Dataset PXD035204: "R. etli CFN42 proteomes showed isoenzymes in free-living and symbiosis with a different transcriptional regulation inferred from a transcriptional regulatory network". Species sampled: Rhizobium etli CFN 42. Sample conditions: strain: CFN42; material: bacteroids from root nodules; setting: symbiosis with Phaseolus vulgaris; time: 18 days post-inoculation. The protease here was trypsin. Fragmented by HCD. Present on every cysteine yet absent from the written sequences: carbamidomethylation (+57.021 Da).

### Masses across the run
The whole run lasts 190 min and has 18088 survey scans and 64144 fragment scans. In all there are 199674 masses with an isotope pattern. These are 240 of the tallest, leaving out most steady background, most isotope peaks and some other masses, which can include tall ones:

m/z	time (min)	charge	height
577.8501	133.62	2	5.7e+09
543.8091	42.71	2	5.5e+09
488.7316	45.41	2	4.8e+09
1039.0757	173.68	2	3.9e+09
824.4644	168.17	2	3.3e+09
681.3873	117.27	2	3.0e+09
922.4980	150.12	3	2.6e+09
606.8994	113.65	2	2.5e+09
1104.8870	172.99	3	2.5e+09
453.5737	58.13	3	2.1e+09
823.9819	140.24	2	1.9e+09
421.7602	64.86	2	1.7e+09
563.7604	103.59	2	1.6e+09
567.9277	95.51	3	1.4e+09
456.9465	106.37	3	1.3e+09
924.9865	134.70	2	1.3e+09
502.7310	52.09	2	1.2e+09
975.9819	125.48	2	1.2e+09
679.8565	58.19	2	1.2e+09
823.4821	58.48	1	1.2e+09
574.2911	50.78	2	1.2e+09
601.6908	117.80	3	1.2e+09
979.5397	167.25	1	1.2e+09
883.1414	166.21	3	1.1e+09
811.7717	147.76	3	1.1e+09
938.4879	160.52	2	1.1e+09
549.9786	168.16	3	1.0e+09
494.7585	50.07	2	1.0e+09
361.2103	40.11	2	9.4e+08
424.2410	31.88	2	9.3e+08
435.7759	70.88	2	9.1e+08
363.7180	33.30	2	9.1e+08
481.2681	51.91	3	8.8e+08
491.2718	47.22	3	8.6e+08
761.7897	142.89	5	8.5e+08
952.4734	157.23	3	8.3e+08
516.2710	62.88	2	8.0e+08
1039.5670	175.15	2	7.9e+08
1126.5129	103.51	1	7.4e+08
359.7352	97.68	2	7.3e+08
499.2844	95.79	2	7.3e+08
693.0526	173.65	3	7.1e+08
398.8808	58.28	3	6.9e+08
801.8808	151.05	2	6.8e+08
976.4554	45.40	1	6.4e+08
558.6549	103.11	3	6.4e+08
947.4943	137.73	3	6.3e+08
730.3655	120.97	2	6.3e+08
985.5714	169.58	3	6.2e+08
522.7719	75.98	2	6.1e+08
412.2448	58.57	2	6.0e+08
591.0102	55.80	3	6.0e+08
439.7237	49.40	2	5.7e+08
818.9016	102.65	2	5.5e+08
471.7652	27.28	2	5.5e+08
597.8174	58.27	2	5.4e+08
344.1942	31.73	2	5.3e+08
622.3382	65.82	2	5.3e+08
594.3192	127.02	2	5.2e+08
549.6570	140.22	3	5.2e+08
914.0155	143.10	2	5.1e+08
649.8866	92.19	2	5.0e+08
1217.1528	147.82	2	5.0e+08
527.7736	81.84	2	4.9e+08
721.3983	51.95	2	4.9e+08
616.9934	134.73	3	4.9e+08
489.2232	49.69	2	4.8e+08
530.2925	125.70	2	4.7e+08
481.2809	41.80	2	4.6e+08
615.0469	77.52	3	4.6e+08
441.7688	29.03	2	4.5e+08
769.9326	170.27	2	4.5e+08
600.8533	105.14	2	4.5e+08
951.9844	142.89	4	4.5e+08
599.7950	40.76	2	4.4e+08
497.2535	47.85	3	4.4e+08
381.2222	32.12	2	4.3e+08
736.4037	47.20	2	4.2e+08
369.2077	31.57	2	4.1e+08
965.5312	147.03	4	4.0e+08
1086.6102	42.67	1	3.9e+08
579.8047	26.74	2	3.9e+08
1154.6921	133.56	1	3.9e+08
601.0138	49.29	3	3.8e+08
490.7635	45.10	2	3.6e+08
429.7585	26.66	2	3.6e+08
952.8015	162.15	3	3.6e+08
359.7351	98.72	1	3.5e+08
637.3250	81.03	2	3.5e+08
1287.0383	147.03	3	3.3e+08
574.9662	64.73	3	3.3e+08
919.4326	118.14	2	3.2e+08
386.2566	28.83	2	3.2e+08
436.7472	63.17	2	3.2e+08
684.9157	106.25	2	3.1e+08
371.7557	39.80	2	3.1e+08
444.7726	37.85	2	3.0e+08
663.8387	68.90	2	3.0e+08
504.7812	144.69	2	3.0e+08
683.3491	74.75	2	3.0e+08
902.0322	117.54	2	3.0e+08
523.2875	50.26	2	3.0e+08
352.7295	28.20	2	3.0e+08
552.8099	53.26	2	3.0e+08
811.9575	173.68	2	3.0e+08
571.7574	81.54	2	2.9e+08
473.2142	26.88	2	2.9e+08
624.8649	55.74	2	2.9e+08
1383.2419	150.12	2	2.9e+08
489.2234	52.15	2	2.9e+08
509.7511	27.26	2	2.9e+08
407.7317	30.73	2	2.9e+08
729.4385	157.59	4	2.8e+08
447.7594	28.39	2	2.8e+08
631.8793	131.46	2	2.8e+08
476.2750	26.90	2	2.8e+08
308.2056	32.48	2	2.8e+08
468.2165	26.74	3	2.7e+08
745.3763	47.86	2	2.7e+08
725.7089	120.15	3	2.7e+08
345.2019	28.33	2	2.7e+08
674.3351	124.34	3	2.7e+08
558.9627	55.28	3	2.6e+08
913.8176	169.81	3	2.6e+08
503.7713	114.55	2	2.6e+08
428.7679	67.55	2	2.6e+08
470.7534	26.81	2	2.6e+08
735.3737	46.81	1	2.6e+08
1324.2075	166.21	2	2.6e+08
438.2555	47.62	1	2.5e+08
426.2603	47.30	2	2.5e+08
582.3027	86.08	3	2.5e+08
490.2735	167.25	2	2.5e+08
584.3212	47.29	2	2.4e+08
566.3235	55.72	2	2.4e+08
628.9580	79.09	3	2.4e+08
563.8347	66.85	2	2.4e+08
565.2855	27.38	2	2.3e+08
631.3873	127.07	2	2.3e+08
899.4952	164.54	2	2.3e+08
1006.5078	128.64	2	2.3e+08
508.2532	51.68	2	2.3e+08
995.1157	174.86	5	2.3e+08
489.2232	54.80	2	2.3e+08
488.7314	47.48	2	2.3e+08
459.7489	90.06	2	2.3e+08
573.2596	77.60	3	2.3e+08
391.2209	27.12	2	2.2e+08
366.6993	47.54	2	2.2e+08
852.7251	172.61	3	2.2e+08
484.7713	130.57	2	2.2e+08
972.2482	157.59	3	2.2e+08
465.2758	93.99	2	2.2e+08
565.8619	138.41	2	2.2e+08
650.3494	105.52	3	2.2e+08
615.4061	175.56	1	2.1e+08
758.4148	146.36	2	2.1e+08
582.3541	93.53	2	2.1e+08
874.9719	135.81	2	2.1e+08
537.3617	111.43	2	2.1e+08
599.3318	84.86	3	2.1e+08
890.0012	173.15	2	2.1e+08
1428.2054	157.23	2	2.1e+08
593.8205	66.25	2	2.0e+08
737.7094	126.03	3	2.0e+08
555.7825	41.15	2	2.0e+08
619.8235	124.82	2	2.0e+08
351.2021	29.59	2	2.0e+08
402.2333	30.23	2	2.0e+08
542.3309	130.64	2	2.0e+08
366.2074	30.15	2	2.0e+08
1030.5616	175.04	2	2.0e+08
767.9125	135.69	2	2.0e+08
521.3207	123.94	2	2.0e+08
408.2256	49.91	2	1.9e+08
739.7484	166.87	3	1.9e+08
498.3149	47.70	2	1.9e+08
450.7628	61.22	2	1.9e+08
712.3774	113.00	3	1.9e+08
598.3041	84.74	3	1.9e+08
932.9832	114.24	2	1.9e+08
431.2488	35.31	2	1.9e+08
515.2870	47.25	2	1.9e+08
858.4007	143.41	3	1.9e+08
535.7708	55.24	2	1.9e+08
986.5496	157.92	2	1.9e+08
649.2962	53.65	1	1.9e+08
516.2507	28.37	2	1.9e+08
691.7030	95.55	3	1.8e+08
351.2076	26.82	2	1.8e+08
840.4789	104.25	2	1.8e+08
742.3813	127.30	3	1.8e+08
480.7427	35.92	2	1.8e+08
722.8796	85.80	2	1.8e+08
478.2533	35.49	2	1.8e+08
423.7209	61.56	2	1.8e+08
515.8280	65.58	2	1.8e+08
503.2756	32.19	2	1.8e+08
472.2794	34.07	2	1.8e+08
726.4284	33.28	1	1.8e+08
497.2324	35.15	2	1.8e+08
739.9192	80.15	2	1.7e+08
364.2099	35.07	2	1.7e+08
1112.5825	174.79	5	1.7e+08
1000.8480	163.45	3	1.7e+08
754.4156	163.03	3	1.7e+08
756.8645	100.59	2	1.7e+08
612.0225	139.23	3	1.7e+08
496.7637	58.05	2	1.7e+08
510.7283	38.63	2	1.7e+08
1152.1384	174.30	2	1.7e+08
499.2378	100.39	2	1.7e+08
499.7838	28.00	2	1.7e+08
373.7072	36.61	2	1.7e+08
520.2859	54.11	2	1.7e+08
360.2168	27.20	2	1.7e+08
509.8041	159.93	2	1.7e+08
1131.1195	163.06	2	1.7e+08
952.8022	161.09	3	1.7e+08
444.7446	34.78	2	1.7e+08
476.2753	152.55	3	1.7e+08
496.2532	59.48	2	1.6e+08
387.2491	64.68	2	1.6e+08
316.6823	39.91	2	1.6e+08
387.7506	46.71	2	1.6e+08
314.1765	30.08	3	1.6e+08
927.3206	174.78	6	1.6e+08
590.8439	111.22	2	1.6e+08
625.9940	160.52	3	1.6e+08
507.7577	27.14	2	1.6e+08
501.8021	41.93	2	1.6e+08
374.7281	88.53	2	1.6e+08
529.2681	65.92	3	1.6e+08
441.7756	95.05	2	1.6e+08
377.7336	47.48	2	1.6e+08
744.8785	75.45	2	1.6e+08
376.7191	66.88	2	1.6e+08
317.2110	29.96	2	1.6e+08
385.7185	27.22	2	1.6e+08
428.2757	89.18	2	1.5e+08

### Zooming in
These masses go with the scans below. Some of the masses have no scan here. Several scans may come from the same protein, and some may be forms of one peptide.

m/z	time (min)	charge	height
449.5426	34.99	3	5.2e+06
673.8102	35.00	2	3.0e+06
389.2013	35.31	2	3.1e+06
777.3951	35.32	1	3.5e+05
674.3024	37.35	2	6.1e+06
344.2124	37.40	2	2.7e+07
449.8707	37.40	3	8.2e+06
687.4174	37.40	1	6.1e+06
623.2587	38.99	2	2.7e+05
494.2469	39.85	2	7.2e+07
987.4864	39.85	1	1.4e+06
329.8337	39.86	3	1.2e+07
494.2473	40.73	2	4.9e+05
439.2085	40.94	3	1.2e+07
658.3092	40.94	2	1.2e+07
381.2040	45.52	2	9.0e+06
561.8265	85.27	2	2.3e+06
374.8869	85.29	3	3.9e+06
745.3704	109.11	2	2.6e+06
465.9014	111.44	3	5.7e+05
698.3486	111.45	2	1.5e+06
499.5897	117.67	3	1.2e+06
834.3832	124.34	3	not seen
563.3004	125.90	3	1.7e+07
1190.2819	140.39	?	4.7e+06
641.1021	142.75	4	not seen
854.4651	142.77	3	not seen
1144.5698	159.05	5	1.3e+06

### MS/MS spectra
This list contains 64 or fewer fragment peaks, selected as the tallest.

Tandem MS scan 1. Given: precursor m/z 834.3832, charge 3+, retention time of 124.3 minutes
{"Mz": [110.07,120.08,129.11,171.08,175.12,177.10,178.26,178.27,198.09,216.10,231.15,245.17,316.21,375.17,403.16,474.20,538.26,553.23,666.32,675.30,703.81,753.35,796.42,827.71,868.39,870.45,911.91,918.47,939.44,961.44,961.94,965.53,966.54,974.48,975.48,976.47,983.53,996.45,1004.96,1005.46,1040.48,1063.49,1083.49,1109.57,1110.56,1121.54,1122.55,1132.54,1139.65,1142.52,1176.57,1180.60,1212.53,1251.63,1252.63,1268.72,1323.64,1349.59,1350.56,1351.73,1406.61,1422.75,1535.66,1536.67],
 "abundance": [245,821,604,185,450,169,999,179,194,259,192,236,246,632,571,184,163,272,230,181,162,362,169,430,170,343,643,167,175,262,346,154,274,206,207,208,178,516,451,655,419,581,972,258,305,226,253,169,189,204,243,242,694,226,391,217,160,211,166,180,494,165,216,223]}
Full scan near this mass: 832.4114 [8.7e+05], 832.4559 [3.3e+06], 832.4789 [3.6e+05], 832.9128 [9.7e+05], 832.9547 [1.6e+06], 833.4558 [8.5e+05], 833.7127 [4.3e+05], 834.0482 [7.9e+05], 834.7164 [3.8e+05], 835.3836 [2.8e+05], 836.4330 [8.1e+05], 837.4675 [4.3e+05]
Assigned peaks:
  175.12 y1 +R
  538.26 y4 +SFE
  666.32 y5 +Q
  753.35 y6 +S
  939.44 y7 +W
  996.45 y8 +G
  1083.49 y9 +S
  1212.53 y10 +E
  1349.59 y11 +H
  675.30 y11^2+
  1406.61 y12 +G
  703.81 y12^2+
  1535.66 y13 +E
  868.39 y15^2+ +SL
  911.91 y16^2+ +S
  961.44 y17^2+ +V
  1004.96 y18^2+ +S
  1040.48 y19^2+ +A
  1142.52 y21^2+ +GF
  216.10 b2 +QS
  198.09 b2-H2O
  403.16 b4-NH3
  474.20 b5-NH3
  1132.54 b12-H2O
  827.71 parent-H2O^3+
  110.07 imm H
  120.08 imm F
  961.94 y17^2+ 13C
  1005.46 y18^2+ 13C
  1536.67 y13 13C
Shortlist: {"QSGFASVSSLEGHESGWSQSFER isolated at M+2": 0.99}

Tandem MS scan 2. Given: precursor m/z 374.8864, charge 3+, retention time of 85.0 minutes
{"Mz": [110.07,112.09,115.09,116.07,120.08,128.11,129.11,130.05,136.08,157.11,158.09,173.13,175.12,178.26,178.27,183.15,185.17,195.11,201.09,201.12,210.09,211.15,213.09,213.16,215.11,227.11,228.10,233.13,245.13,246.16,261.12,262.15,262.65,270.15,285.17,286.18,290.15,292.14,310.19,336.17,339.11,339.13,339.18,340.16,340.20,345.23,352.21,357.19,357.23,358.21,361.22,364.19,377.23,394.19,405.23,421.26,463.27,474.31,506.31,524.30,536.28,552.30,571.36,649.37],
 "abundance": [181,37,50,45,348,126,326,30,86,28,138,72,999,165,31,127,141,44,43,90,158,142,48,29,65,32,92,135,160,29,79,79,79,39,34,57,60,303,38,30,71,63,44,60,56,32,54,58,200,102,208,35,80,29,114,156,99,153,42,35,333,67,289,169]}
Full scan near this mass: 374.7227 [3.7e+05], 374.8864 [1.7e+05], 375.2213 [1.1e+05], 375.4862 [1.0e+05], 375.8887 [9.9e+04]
Assigned peaks:
  175.12 y1 +R
  262.15 y2 +S
  361.22 y3 +V
  474.31 y4 +L
  571.36 y5 +P
  286.18 y5^2+
  292.14 b3 +PGH
  405.23 b4 +I
  552.30 b5 +F
  157.11 y1-H2O
  158.09 y1-NH3
  245.13 y2-NH3
  377.23 a4
  524.30 a5
  183.15 int PL-CO
  185.17 int LV-CO
  211.15 int PL
  213.16 int LV
  110.07 imm H
  112.09 imm R-NH3
  120.08 imm F
Shortlist: {"PGHIFPLVSR": 0.99}

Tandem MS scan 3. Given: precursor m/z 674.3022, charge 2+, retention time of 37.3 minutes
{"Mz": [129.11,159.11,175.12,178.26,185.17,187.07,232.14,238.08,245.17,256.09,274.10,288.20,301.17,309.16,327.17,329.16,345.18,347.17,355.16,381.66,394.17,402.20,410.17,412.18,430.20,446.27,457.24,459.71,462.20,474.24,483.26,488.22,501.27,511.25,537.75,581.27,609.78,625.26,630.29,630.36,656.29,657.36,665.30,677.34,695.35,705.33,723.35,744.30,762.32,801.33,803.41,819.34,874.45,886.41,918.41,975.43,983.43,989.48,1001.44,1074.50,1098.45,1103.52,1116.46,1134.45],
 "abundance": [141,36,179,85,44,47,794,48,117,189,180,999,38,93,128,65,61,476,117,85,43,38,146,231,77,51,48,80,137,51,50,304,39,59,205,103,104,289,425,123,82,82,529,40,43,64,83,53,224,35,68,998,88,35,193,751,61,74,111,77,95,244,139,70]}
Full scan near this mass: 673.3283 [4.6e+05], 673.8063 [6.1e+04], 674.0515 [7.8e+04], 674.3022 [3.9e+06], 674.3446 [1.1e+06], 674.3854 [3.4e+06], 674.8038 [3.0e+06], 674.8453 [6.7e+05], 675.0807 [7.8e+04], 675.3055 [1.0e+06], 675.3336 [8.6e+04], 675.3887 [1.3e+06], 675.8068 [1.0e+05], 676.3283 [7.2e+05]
Assigned peaks:
  175.12 y1 +R
  232.14 y2 +G
  347.17 y3 +N[Deamidated]
  462.20 y4 +D
  625.26 y5 +Y
  762.32 y6 +H
  381.66 y6^2+
  819.34 y7 +G
  410.17 y7^2+
  918.41 y8 +V
  459.71 y8^2+
  975.43 y9 +G
  488.22 y9^2+
  1074.50 y10 +V
  537.75 y10^2+
  581.27 y11^2+ +S
  609.78 y12^2+ +G
  187.07 b2 +EG
  274.10 b3 +S
  430.20 b5 +VG
  723.35 b8 +VGH
  886.41 b9 +Y
  1001.44 b10 +D
  1116.46 b11 +N[Deamidated]
  329.16 y3-H2O
  801.33 y7-H2O
  256.09 b3-H2O
  355.16 b4-H2O
  412.18 b5-H2O
  511.25 b6-H2O
  705.33 b8-H2O
  983.43 b10-H2O
  1098.45 b11-H2O
  402.20 a5
  695.35 a8
  665.30 parent-H2O^2+
Shortlist: {"EGSVGVGHYDN[Deamidated]GR": 0.99}

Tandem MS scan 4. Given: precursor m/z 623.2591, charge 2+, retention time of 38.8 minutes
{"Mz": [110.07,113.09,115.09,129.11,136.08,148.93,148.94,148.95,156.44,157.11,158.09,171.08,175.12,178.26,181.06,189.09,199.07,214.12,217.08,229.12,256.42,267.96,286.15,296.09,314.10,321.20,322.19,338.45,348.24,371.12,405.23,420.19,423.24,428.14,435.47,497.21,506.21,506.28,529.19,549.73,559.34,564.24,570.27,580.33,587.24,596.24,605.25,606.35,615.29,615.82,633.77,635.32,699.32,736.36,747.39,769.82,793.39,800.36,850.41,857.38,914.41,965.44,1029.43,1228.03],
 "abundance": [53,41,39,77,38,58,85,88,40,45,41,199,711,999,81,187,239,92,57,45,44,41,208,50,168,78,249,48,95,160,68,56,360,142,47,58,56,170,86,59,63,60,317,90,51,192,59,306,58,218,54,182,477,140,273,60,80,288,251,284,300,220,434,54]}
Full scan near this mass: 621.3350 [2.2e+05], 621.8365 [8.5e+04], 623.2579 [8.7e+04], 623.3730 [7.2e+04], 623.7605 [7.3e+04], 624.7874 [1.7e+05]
Assigned peaks:
  175.12 y1 +R
  322.19 y2 +F
  423.24 y3 +T
  570.27 y4 +M[Oxidation]
  699.32 y5 +E
  800.36 y6 +T
  857.38 y7 +G
  914.41 y8 +G
  1029.43 y9 +D
  217.08 b2 +ES
  157.11 y1-H2O
  158.09 y1-NH3
  405.23 y3-H2O
  506.28 y4-CH4SO
  635.32 y5-CH4SO
  736.36 y6-CH4SO
  793.39 y7-CH4SO
  420.19 y7-H2O^2+
  850.41 y8-CH4SO
  965.44 y9-CH4SO
  506.21 y9-H2O^2+
  549.73 y10-H2O^2+
  199.07 b2-H2O
  314.10 b3-H2O
  371.12 b4-H2O
  428.14 b5-H2O
  529.19 b6-H2O
  189.09 a2
Shortlist: {"ESDGGTEM[Oxidation]TFR": 0.99}

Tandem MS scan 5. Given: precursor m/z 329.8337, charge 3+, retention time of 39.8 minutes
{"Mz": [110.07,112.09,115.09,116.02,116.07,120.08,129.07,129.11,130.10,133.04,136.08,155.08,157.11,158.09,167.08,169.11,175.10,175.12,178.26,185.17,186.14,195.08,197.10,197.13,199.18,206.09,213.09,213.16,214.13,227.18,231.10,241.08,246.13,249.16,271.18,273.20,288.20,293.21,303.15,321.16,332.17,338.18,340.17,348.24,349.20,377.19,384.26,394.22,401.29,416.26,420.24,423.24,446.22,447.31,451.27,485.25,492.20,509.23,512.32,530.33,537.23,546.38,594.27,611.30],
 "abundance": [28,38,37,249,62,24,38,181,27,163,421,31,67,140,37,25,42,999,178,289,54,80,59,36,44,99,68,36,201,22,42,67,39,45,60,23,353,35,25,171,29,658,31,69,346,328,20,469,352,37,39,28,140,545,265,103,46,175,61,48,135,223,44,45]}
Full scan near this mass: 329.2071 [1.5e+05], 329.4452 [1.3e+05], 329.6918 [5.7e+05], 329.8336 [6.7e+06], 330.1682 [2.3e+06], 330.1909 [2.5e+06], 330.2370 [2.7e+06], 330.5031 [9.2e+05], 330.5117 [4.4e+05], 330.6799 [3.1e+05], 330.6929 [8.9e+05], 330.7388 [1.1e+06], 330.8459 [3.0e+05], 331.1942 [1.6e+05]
Assigned peaks:
  175.12 y1 +R
  338.18 y2 +Y
  451.27 y3 +I
  611.30 y4 +C
  214.13 b2 +RG
  377.19 b3 +Y
  537.23 b4 +C
  157.11 y1-H2O
  158.09 y1-NH3
  321.16 y2-NH3
  594.27 y4-NH3
  197.10 b2-NH3
  186.14 a2
  349.20 a3
  509.23 a4
  112.09 imm R-NH3
  133.04 imm C(cam)
  136.08 imm Y
Shortlist: {"RGYCIYR": 0.99}

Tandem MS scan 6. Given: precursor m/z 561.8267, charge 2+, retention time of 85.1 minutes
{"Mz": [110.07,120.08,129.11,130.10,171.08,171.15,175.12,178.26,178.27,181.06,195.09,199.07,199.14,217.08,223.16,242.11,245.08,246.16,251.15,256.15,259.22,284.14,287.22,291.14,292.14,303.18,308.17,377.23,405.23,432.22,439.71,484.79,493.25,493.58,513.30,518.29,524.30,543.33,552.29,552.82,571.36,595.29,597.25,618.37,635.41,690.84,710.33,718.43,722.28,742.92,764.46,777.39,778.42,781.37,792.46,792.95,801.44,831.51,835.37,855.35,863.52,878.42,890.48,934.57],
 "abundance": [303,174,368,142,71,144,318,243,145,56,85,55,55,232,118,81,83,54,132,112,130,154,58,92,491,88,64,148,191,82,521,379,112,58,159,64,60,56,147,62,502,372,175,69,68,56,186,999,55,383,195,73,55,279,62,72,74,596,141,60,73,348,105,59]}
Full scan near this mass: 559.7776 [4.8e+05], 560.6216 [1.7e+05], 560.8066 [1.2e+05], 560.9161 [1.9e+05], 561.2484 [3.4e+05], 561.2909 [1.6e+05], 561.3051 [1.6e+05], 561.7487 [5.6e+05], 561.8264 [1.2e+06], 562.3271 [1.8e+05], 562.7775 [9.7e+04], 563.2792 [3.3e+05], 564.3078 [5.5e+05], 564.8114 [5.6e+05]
Same neutral mass as scan 2, in a different charge state and at about the same time. Recurring here: scan 2's b3, b4, b5, y1 and y5.
Assigned peaks:
  175.12 y1 +R
  571.36 y5
  718.43 y6 +F
  831.51 y7 +I
  484.79 y8^2+ +H
  513.30 y9^2+ +G
  292.14 b3 +PGH
  405.23 b4 +I
  552.29 b5 +F
  377.23 a4
  524.30 a5
  552.82 parent-H2O^2+
  308.17 int GHI
  110.07 imm H
  120.08 imm F
Shortlist: {"PGHIFPLVSR": 0.99}

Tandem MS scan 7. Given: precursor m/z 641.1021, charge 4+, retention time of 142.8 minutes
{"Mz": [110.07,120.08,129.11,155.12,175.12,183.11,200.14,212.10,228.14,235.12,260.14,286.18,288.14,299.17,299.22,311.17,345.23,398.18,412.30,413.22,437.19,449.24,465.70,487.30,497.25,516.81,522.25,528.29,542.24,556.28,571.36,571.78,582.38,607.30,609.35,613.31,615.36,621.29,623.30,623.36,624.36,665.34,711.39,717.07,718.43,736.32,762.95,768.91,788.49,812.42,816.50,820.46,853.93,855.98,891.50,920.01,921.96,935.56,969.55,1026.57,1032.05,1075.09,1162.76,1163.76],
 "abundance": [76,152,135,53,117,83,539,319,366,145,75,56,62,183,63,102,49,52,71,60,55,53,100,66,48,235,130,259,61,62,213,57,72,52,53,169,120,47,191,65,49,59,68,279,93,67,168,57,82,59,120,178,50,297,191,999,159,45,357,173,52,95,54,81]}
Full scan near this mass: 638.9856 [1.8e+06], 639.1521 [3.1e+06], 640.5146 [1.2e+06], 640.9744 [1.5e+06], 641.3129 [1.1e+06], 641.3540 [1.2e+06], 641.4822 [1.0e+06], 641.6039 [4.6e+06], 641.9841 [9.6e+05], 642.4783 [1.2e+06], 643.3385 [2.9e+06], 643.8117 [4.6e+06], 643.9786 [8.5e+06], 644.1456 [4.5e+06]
Relative to scan 6, this peptide measures about 1438.74 Da heavier. Recurring here: scan 6's y1, y5 and y6.
Assigned peaks:
  175.12 y1 +R
  571.36 y5
  286.18 y5^2+
  718.43 y6 +F
  762.95 y13^2+
  820.46 y14^2+ +D
  855.98 y15^2+ +A
  891.50 y16^2+ +A
  920.01 y17^2+ +G
  969.55 y18^2+ +V
  1026.57 y19^2+ +N
  1075.09 y20^2+ +P
  717.07 y20^3+
  228.14 b2 +NL
  299.17 b3 +A
  413.22 b4 +N
  768.91 b15^2+
  200.14 a2
  212.10 int NP
  311.17 int PNV
  110.07 imm H
  120.08 imm F
Shortlist: {"NLANPNVGAADFVRPGHIFPLVSR": 0.99}

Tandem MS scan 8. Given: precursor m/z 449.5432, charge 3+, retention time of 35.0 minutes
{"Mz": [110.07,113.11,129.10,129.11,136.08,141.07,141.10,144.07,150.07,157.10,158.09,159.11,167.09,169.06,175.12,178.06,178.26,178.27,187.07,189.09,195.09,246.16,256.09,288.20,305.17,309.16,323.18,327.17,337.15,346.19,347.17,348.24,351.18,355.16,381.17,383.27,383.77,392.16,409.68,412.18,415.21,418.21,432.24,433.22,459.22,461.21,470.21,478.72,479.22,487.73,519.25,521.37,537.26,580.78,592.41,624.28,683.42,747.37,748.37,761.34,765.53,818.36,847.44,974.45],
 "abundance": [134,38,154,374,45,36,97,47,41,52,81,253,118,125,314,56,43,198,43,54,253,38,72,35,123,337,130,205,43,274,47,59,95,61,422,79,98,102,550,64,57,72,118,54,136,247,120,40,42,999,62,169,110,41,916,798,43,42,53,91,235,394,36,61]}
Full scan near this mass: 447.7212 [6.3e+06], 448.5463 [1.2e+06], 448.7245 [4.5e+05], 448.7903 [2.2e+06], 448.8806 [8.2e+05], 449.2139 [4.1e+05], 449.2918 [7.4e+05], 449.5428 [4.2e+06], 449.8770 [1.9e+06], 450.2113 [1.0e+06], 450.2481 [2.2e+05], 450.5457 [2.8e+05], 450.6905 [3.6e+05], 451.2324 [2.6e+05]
Relative to scan 3, this peptide measures about 0.98 Da lighter. The peaks in common include scan 3's b2 and y1. Shifted by that mass, divided by the ion's charge: scan 3's y3 to 346.19, y4 to 461.21, y5 to 624.28, y6 to 761.34, y6^2+ to 381.17.
Assigned peaks:
  175.12 y1 +R
  346.19 y3 +NG
  461.21 y4 +D
  624.28 y5 +Y
  761.34 y6 +H
  381.17 y6^2+
  818.36 y7 +G
  409.68 y7^2+
  459.22 y8^2+ +V
  974.45 y9 +G
  487.73 y9^2+
  537.26 y10^2+ +V
  580.78 y11^2+ +S
  187.07 b2 +EG
  158.09 y1-NH3
  478.72 y9-H2O^2+
  479.22 y9-NH3^2+
  169.06 b2-H2O
  256.09 b3-H2O
  355.16 b4-H2O
  412.18 b5-H2O
  129.10 int VG-CO
  157.10 int VG
  167.09 int GH-CO
  195.09 int GH
  351.18 int GVGH
  110.07 imm H
  136.08 imm Y
Shortlist: {"EGSVGVGHYDNGR": 0.99}

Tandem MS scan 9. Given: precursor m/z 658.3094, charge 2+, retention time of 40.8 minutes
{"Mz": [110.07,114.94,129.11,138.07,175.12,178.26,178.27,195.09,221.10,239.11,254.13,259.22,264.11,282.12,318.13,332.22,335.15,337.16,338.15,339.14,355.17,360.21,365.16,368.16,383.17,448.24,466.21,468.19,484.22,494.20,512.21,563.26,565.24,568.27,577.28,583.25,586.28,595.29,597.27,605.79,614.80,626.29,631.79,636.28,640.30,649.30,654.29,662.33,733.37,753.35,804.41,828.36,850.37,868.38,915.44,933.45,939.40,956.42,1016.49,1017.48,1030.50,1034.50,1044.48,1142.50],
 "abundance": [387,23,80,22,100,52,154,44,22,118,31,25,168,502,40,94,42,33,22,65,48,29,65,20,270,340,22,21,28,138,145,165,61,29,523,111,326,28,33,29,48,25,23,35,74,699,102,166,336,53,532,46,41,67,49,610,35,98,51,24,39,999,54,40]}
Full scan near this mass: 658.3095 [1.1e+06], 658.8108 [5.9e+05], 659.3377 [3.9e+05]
Assigned peaks:
  175.12 y1 +R
  335.15 y2 +C
  448.24 y3 +L
  563.26 y4 +D
  662.33 y5 +V
  733.37 y6 +A
  804.41 y7 +A
  933.45 y8 +E
  1034.50 y9 +T
  586.28 y10^2+ +H
  614.80 y11^2+ +G
  282.12 b3 +SGH
  383.17 b4 +T
  512.21 b5 +E
  583.25 b6 +A
  654.29 b7 +A
  753.35 b8 +V
  868.38 b9 +D
  318.13 y2-NH3
  915.44 y8-H2O
  1016.49 y9-H2O
  1017.48 y9-NH3
  577.28 y10-H2O^2+
  605.79 y11-H2O^2+
  264.11 b3-H2O
  365.16 b4-H2O
  494.20 b5-H2O
  565.24 b6-H2O
  636.28 b7-H2O
  850.37 b9-H2O
  254.13 a3
  355.17 a4
  484.22 a5
  626.29 a7
  649.30 parent-H2O^2+
  195.09 int GH
  221.10 int HT-H2O
  239.11 int HT
  368.16 int HTE
  110.07 imm H
Shortlist: {"SGHTEAAVDLCR": 0.99}

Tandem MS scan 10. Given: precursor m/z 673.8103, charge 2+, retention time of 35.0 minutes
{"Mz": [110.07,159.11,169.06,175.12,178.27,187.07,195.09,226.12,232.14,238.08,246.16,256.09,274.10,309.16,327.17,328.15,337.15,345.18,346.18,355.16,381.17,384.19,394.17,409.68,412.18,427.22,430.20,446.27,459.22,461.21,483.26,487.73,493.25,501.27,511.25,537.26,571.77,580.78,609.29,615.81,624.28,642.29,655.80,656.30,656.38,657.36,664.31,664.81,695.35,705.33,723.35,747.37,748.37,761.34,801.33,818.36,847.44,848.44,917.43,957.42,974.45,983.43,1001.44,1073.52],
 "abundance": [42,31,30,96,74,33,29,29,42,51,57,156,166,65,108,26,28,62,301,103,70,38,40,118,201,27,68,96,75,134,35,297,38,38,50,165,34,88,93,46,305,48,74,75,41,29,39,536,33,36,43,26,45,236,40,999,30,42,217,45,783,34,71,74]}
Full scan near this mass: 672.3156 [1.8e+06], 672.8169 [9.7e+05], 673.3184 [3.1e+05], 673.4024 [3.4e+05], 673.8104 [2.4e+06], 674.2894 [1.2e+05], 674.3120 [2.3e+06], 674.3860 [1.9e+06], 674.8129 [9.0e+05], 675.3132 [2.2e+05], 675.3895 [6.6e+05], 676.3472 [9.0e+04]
The same neutral mass as scan 8, at another charge and at about the same time. The peaks in common include scan 8's y6^2+, y7, y7^2+, y8^2+, y9, y9^2+, y10^2+ and y11^2+.
Assigned peaks:
  175.12 y1 +R
  232.14 y2 +G
  346.18 y3 +N
  461.21 y4 +D
  624.28 y5 +Y
  761.34 y6 +H
  381.17 y6^2+
  818.36 y7 +G
  409.68 y7^2+
  917.43 y8 +V
  459.22 y8^2+
  974.45 y9 +G
  487.73 y9^2+
  1073.52 y10 +V
  537.26 y10^2+
  580.78 y11^2+ +S
  609.29 y12^2+ +G
  187.07 b2 +EG
  274.10 b3 +S
  430.20 b5 +VG
  723.35 b8 +VGH
  1001.44 b10 +YD
  801.33 y7-NH3
  957.42 y9-NH3
  571.77 y11-H2O^2+
  169.06 b2-H2O
  256.09 b3-H2O
  355.16 b4-H2O
  412.18 b5-H2O
  511.25 b6-H2O
  705.33 b8-H2O
  983.43 b10-H2O
  695.35 a8
  664.81 parent-H2O^2+
  195.09 int GH
  110.07 imm H
Shortlist: {"EGSVGVGHYDNGR": 0.99}

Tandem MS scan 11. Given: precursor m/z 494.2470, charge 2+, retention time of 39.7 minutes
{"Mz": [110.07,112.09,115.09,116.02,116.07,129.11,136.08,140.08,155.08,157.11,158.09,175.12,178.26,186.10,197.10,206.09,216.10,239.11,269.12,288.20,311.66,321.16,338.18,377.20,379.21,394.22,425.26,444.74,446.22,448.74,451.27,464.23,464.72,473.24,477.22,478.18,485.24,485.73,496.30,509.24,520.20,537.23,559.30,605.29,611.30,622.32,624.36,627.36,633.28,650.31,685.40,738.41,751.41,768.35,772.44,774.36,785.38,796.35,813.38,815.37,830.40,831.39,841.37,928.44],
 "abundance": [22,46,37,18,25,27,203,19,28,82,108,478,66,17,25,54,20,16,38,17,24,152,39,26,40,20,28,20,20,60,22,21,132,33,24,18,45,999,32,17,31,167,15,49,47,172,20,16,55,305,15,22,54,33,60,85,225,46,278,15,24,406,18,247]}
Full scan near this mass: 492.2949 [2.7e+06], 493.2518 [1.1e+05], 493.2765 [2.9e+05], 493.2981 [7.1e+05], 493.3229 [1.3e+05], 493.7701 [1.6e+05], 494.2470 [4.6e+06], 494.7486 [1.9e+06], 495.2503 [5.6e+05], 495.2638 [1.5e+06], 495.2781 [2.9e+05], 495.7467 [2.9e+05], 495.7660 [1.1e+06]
Same neutral mass as scan 5, in a different charge state and at about the same time. The peaks in common include scan 5's b3, b4, y1, y2, y3 and y4.
Assigned peaks:
  175.12 y1 +R
  338.18 y2 +Y
  451.27 y3 +I
  611.30 y4 +C
  774.36 y5 +Y
  831.39 y6 +G
  377.20 b3 +RGY
  537.23 b4 +C
  269.12 b4^2+
  650.31 b5 +I
  813.38 b6 +Y
  157.11 y1-H2O
  158.09 y1-NH3
  321.16 y2-NH3
  197.10 b2-NH3
  520.20 b4-NH3
  633.28 b5-NH3
  796.35 b6-NH3
  509.24 a4
  622.32 a5
  785.38 a6
  485.24 parent-H2O^2+
  485.73 parent-NH3^2+
  112.09 imm R-NH3
  136.08 imm Y
Shortlist: {"RGYCIYR": 0.99}

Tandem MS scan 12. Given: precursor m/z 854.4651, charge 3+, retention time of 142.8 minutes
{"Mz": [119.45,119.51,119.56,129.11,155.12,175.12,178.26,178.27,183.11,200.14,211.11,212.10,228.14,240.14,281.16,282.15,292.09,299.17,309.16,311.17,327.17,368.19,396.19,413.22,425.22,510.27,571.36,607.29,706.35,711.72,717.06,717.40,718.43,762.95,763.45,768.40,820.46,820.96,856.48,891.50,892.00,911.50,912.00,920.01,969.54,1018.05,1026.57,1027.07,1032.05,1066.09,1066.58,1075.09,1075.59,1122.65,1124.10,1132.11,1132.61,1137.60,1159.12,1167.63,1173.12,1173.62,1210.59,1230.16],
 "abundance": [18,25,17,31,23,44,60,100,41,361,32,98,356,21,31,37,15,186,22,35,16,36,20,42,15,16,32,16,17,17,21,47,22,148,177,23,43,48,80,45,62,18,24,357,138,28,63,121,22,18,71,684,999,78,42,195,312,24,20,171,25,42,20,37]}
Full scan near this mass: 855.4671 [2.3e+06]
The same neutral mass as scan 7, in a different charge state and at about the same time. Shared peaks include scan 7's y6, y13^2+, y14^2+, y16^2+, y17^2+, y18^2+, y19^2+ and y20^2+.
Assigned peaks:
  175.12 y1 +R
  571.36 y5
  718.43 y6 +F
  1122.65 y10
  762.95 y13^2+ +FVR
  820.46 y14^2+ +D
  891.50 y16^2+ +AA
  920.01 y17^2+ +G
  969.54 y18^2+ +V
  1026.57 y19^2+ +N
  1075.09 y20^2+ +P
  1132.11 y21^2+ +N
  1167.63 y22^2+ +A
  228.14 b2 +NL
  299.17 b3 +A
  413.22 b4 +N
  510.27 b5 +P
  911.50 y17-NH3^2+
  1018.05 y19-NH3^2+
  1066.09 y20-H2O^2+
  1066.58 y20-NH3^2+
  1159.12 y22-NH3^2+
  211.11 b2-NH3
  281.16 b3-H2O
  282.15 b3-NH3
  396.19 b4-NH3
  607.29 b6-NH3
  706.35 b7-NH3
  200.14 a2
  212.10 int NP
  311.17 int PNV
  368.19 int PNVG
  425.22 int NPNV
  763.45 y13^2+ 13C
  820.96 y14^2+ 13C
  892.00 y16^2+ 13C
  912.00 y17-NH3^2+ 13C
  1027.07 y19^2+ 13C
  1075.59 y20^2+ 13C
  1132.61 y21^2+ 13C
Shortlist: {"NLANPNVGAADFVRPGHIFPLVSR": 0.99}

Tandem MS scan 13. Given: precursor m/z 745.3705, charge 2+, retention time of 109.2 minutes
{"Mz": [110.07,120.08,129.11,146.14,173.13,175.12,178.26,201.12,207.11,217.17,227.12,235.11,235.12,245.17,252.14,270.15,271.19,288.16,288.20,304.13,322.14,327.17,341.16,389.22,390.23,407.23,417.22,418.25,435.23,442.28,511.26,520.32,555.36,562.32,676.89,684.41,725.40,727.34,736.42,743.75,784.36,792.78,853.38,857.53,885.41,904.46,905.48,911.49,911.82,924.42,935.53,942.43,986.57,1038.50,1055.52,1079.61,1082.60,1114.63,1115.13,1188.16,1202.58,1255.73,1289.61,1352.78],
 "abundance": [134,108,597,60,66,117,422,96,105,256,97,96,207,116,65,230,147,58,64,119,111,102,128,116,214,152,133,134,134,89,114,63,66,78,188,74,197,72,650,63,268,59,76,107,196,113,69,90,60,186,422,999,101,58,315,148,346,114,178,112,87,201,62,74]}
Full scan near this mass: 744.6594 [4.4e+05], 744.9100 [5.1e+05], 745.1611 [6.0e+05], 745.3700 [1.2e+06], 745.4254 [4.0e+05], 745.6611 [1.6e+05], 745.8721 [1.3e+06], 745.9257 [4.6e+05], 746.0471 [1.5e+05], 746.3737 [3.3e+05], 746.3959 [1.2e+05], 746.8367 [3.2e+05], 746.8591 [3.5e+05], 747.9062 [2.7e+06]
Assigned peaks:
  227.12 y2 +HA
  341.16 y3 +N
  511.26 y5 +GL
  727.34 y7 +SE
  784.36 y8 +G
  885.41 y9 +T
  942.43 y10 +G
  1055.52 y11 +L
  1202.58 y12 +F
  1289.61 y13 +S
  201.12 b2 +LS
  288.16 b3 +S
  435.23 b4 +F
  924.42 y10-H2O
  1038.50 y11-NH3
  270.15 b3-H2O
  417.22 b4-H2O
  173.13 a2
  407.23 a4
  304.13 int SSF-H2O
  322.14 int SSF
  110.07 imm H
  120.08 imm F
Shortlist: {"LSSFLGTGSEGLNHA": 0.99}

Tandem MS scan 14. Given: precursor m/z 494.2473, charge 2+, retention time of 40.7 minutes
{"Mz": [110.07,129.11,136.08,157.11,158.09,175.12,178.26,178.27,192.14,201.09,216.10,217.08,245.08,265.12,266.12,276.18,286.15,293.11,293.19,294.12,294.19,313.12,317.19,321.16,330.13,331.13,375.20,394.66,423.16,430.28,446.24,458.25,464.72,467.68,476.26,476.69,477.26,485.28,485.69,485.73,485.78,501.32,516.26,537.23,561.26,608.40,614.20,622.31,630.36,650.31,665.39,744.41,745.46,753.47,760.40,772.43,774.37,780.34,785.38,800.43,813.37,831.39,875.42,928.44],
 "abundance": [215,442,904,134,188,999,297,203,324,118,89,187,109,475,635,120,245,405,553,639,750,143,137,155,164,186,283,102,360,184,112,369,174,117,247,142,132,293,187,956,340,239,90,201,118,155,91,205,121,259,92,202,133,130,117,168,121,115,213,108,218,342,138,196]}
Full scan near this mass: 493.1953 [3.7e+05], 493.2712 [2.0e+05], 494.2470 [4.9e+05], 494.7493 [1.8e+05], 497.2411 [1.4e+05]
Same precursor as scan 11. The peaks in common include that scan's b4, b5, b6, y1, y5 and y6.
Assigned peaks:
  175.12 y1 +R
  774.37 y5
  831.39 y6 +G
  537.23 b4
  650.31 b5 +I
  813.37 b6 +Y
  157.11 y1-H2O
  158.09 y1-NH3
  321.16 y2-NH3
  622.31 a5
  785.38 a6
  485.73 parent-NH3^2+
  136.08 imm Y
Shortlist: {"RGYCIYR": 0.99}
Apparently also in the isolation window: DENEALAAR (2+, m/z 494.74): b2 245.08, y3 317.19, y4 430.28, y5 501.32, y6 630.36, y7 744.41

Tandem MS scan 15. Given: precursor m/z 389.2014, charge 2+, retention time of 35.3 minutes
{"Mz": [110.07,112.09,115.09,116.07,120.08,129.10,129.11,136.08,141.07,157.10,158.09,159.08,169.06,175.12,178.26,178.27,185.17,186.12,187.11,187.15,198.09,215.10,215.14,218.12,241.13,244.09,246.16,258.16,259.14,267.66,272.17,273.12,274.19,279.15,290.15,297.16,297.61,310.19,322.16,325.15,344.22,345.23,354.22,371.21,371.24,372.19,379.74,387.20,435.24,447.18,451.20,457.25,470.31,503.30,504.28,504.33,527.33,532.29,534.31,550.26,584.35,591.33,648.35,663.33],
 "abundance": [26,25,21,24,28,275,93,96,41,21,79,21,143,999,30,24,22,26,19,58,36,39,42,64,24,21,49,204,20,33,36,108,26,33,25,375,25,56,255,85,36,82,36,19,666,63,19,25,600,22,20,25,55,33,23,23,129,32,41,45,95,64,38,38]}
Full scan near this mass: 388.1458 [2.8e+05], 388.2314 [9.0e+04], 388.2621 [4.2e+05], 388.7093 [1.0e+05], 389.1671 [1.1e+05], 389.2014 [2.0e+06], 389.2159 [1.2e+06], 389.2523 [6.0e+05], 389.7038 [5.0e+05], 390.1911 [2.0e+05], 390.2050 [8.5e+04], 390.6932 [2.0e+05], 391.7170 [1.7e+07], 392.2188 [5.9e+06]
Assigned peaks:
  175.12 y1 +R
  322.16 y2 +M[Oxidation]
  435.24 y3 +L
  534.31 y4 +V
  267.66 y4^2+
  591.33 y5 +G
  648.35 y6 +G
  244.09 b3 +EGG
  158.09 y1-NH3
  258.16 y2-CH4SO
  371.24 y3-CH4SO
  470.31 y4-CH4SO
  527.33 y5-CH4SO
  584.35 y6-CH4SO
  169.06 b2-H2O
  325.15 b4-H2O
  159.08 a2
  129.10 int GV-CO
  157.10 int GV
  112.09 imm R-NH3
Shortlist: {"EGGVLM[Oxidation]R": 0.99}

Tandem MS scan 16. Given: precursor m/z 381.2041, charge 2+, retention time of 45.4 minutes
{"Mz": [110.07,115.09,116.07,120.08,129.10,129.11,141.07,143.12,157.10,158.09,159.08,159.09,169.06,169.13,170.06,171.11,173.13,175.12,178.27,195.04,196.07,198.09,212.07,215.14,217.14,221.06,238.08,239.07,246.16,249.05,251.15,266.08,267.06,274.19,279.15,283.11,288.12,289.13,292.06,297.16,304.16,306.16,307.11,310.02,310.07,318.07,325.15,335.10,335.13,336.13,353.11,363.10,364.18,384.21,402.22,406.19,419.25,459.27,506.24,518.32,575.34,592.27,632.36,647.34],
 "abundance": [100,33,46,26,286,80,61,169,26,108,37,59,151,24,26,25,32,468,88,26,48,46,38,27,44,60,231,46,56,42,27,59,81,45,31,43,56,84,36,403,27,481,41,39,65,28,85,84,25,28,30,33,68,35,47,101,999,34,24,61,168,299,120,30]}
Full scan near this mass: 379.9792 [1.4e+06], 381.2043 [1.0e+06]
Relative to scan 15, the neutral mass is about 15.99 Da lighter. Recurring here: that scan's y1. Moved by the same mass: scan 15's y2 to 306.16, y3 to 419.25, y4 to 518.32, y5 to 575.34, y6 to 632.36.
Assigned peaks:
  175.12 y1 +R
  306.16 y2 +M
  419.25 y3 +L
  518.32 y4 +V
  575.34 y5 +G
  632.36 y6 +G
  158.09 y1-NH3
  289.13 y2-NH3
  402.22 y3-NH3
  169.06 b2-H2O
  325.15 b4-H2O
  159.08 a2
  129.10 int GV-CO
  157.10 int GV
Shortlist: {"EGGVLMR": 0.99}

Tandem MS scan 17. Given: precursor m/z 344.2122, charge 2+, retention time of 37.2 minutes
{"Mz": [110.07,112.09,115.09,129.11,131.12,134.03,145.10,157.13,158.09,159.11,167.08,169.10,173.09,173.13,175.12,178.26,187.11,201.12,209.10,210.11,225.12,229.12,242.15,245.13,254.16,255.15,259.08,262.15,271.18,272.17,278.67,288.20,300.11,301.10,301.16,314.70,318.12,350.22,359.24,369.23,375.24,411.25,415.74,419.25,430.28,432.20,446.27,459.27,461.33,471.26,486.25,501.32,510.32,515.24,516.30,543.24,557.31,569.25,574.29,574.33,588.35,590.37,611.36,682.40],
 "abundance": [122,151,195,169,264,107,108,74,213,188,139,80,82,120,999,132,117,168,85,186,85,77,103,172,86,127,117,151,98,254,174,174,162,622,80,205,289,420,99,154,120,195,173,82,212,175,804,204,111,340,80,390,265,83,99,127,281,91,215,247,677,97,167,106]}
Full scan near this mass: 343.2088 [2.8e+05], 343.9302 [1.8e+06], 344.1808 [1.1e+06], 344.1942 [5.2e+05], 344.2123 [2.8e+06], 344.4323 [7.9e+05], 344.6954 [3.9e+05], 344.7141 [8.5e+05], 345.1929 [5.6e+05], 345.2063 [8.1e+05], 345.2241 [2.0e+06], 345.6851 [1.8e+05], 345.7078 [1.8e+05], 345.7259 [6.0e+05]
Assigned peaks:
  175.12 y1 +R
  288.20 y2 +L
  359.24 y3 +A
  430.28 y4 +A
  501.32 y5 +A
  588.35 y6 +S
  187.11 b2 +VS
  158.09 y1-NH3
  271.18 y2-NH3
  169.10 b2-H2O
  159.11 a2
  112.09 imm R-NH3
Shortlist: {"VSAAALR": 0.90}

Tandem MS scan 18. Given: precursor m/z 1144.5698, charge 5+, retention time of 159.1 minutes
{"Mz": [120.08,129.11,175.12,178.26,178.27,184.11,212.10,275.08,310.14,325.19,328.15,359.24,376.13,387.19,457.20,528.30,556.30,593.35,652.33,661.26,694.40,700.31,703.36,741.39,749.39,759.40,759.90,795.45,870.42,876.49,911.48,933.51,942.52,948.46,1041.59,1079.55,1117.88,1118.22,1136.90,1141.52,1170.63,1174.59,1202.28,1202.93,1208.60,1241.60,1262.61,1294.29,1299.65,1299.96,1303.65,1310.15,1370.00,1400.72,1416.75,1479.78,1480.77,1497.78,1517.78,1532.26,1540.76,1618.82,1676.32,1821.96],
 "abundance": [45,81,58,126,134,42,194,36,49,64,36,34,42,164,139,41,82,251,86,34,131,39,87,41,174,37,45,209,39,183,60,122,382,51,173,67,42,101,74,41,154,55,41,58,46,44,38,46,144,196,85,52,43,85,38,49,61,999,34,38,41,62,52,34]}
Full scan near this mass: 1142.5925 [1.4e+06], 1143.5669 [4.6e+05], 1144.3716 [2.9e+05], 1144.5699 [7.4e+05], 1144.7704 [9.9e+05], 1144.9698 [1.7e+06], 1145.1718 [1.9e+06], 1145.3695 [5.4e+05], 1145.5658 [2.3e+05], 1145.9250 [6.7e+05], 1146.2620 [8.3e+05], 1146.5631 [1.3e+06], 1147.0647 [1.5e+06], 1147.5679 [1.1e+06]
Assigned peaks: nothing assigned
Shortlist: no reliable match

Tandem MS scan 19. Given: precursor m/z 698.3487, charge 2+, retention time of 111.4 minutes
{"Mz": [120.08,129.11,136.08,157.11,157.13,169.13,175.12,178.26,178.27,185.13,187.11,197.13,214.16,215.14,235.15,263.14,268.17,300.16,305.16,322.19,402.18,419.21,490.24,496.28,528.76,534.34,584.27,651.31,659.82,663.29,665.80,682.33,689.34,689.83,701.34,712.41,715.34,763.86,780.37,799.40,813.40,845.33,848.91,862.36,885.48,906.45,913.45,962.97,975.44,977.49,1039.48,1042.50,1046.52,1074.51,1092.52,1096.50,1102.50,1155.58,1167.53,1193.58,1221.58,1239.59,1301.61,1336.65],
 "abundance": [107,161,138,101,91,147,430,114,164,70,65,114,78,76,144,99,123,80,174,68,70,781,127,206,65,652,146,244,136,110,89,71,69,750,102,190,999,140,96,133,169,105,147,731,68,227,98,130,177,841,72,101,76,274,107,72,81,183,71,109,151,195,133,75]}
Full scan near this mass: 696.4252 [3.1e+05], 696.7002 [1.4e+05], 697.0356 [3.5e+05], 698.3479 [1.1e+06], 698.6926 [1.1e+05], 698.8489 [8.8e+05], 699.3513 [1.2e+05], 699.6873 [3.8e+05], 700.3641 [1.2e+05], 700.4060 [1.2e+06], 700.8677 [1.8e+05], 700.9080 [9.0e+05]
Assigned peaks:
  175.12 y1 +R
  322.19 y2 +F
  534.34 y4 +LV
  906.45 y7 +PCD
  977.49 y8 +A
  1092.52 y9 +D
  1239.59 y10 +F
  419.21 b3 +RFD
  490.24 b4 +A
  862.36 b7 +PCD
  975.44 b8 +L
  1074.51 b9 +V
  1221.58 b10 +F
  157.11 y1-H2O
  305.16 y2-NH3
  402.18 b3-NH3
  845.33 b7-NH3
  528.76 b9-H2O^2+
  1046.52 a9
  1193.58 a10
  689.34 parent-H2O^2+
  689.83 parent-NH3^2+
  120.08 imm F
Shortlist: {"RFDAPCDLVFR": 0.99}

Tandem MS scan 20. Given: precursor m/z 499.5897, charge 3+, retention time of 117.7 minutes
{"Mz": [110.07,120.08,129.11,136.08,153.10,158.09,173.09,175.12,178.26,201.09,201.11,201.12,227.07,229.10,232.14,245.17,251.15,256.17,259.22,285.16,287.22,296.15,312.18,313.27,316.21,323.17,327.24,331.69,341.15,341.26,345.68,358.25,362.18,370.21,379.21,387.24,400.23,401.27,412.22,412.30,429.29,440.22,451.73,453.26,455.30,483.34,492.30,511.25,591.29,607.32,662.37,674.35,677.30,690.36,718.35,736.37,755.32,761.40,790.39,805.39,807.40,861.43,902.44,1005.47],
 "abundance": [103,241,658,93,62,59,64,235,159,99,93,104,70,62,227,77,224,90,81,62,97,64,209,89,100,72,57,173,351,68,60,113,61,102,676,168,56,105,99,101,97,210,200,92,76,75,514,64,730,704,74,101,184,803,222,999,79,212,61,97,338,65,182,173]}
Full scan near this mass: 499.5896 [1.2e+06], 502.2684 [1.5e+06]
Assigned peaks:
  175.12 y1 +R
  232.14 y2 +G
  379.21 y3 +F
  492.30 y4 +L
  607.32 y5 +D
  736.37 y6 +E
  807.40 y7 +A
  251.15 b2 +LH
  591.29 b5 +PEN
  296.15 b5^2+
  690.36 b6 +V
  345.68 b6^2+
  761.40 b7 +A
  1005.47 b9 +ED
  158.09 y1-NH3
  362.18 y3-NH3
  718.35 y6-H2O
  662.37 a6
  173.09 int AE-CO
  201.09 int AE
  341.15 int PEN
  440.22 int PENV
  511.25 int PENVA
  110.07 imm H
  120.08 imm F
Shortlist: {"LHPENVAEDLFGR": 0.99}

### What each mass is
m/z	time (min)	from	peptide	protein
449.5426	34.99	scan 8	EGSVGVGHYDNGR	ribBA
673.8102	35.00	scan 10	EGSVGVGHYDNGR	ribBA
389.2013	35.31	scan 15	EGGVLM[Oxidation]R	ribBA
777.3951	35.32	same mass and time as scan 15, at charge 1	EGGVLM[Oxidation]R	ribBA
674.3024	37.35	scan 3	EGSVGVGHYDN[Deamidated]GR	ribBA
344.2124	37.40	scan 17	VSAAALR	-
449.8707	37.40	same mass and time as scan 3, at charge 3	EGSVGVGHYDN[Deamidated]GR	ribBA
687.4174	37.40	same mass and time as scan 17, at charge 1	VSAAALR	-
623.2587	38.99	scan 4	ESDGGTEM[Oxidation]TFR	Hypothetical conserved protein (Q2KBA3)
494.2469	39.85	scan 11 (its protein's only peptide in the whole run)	RGYCIYR	Hypothetical conserved protein (Q2K321) (rests on one peptide)
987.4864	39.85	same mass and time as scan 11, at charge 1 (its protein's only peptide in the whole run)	RGYCIYR	Hypothetical conserved protein (Q2K321) (rests on one peptide)
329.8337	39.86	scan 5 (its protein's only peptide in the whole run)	RGYCIYR	Hypothetical conserved protein (Q2K321) (rests on one peptide)
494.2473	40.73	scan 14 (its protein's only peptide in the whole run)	RGYCIYR	Hypothetical conserved protein (Q2K321) (rests on one peptide)
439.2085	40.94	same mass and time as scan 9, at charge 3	SGHTEAAVDLCR	ribBA
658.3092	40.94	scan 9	SGHTEAAVDLCR	ribBA
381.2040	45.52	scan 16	EGGVLMR	ribBA
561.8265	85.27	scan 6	PGHIFPLVSR	ribBA
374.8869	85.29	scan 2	PGHIFPLVSR	ribBA
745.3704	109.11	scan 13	LSSFLGTGSEGLNHA	Hypothetical conserved protein (Q2KBA3)
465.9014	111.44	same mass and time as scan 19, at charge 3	RFDAPCDLVFR	Hypothetical conserved protein (Q2KBA3)
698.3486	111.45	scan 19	RFDAPCDLVFR	Hypothetical conserved protein (Q2KBA3)
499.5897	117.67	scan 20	LHPENVAEDLFGR	ribBA
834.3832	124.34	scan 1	QSGFASVSSLEGHESGWSQSFER isolated at M+2	Hypothetical conserved protein (Q2KBA3)
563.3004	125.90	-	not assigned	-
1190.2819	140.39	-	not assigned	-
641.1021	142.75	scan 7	NLANPNVGAADFVRPGHIFPLVSR	ribBA
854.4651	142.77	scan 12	NLANPNVGAADFVRPGHIFPLVSR	ribBA
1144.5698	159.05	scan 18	not assigned	-

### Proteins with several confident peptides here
- Scans 1, 4, 13 and 19: 4 peptides of Hypothetical conserved protein (RHE_CH01075, Q2KBA3). These scans cover residues 19-29 and 113-161 of its 161 residues.
- Scans 2, 3, 6, 7, 8, 9, 10, 12, 15, 16 and 20: 6 peptides of 3,4-dihydroxy-2-butanone 4-phosphate synthase (ribBA, A0AAN1BCW7). These scans cover residues 112-154, 255-267 and 291-303 of its 367 residues.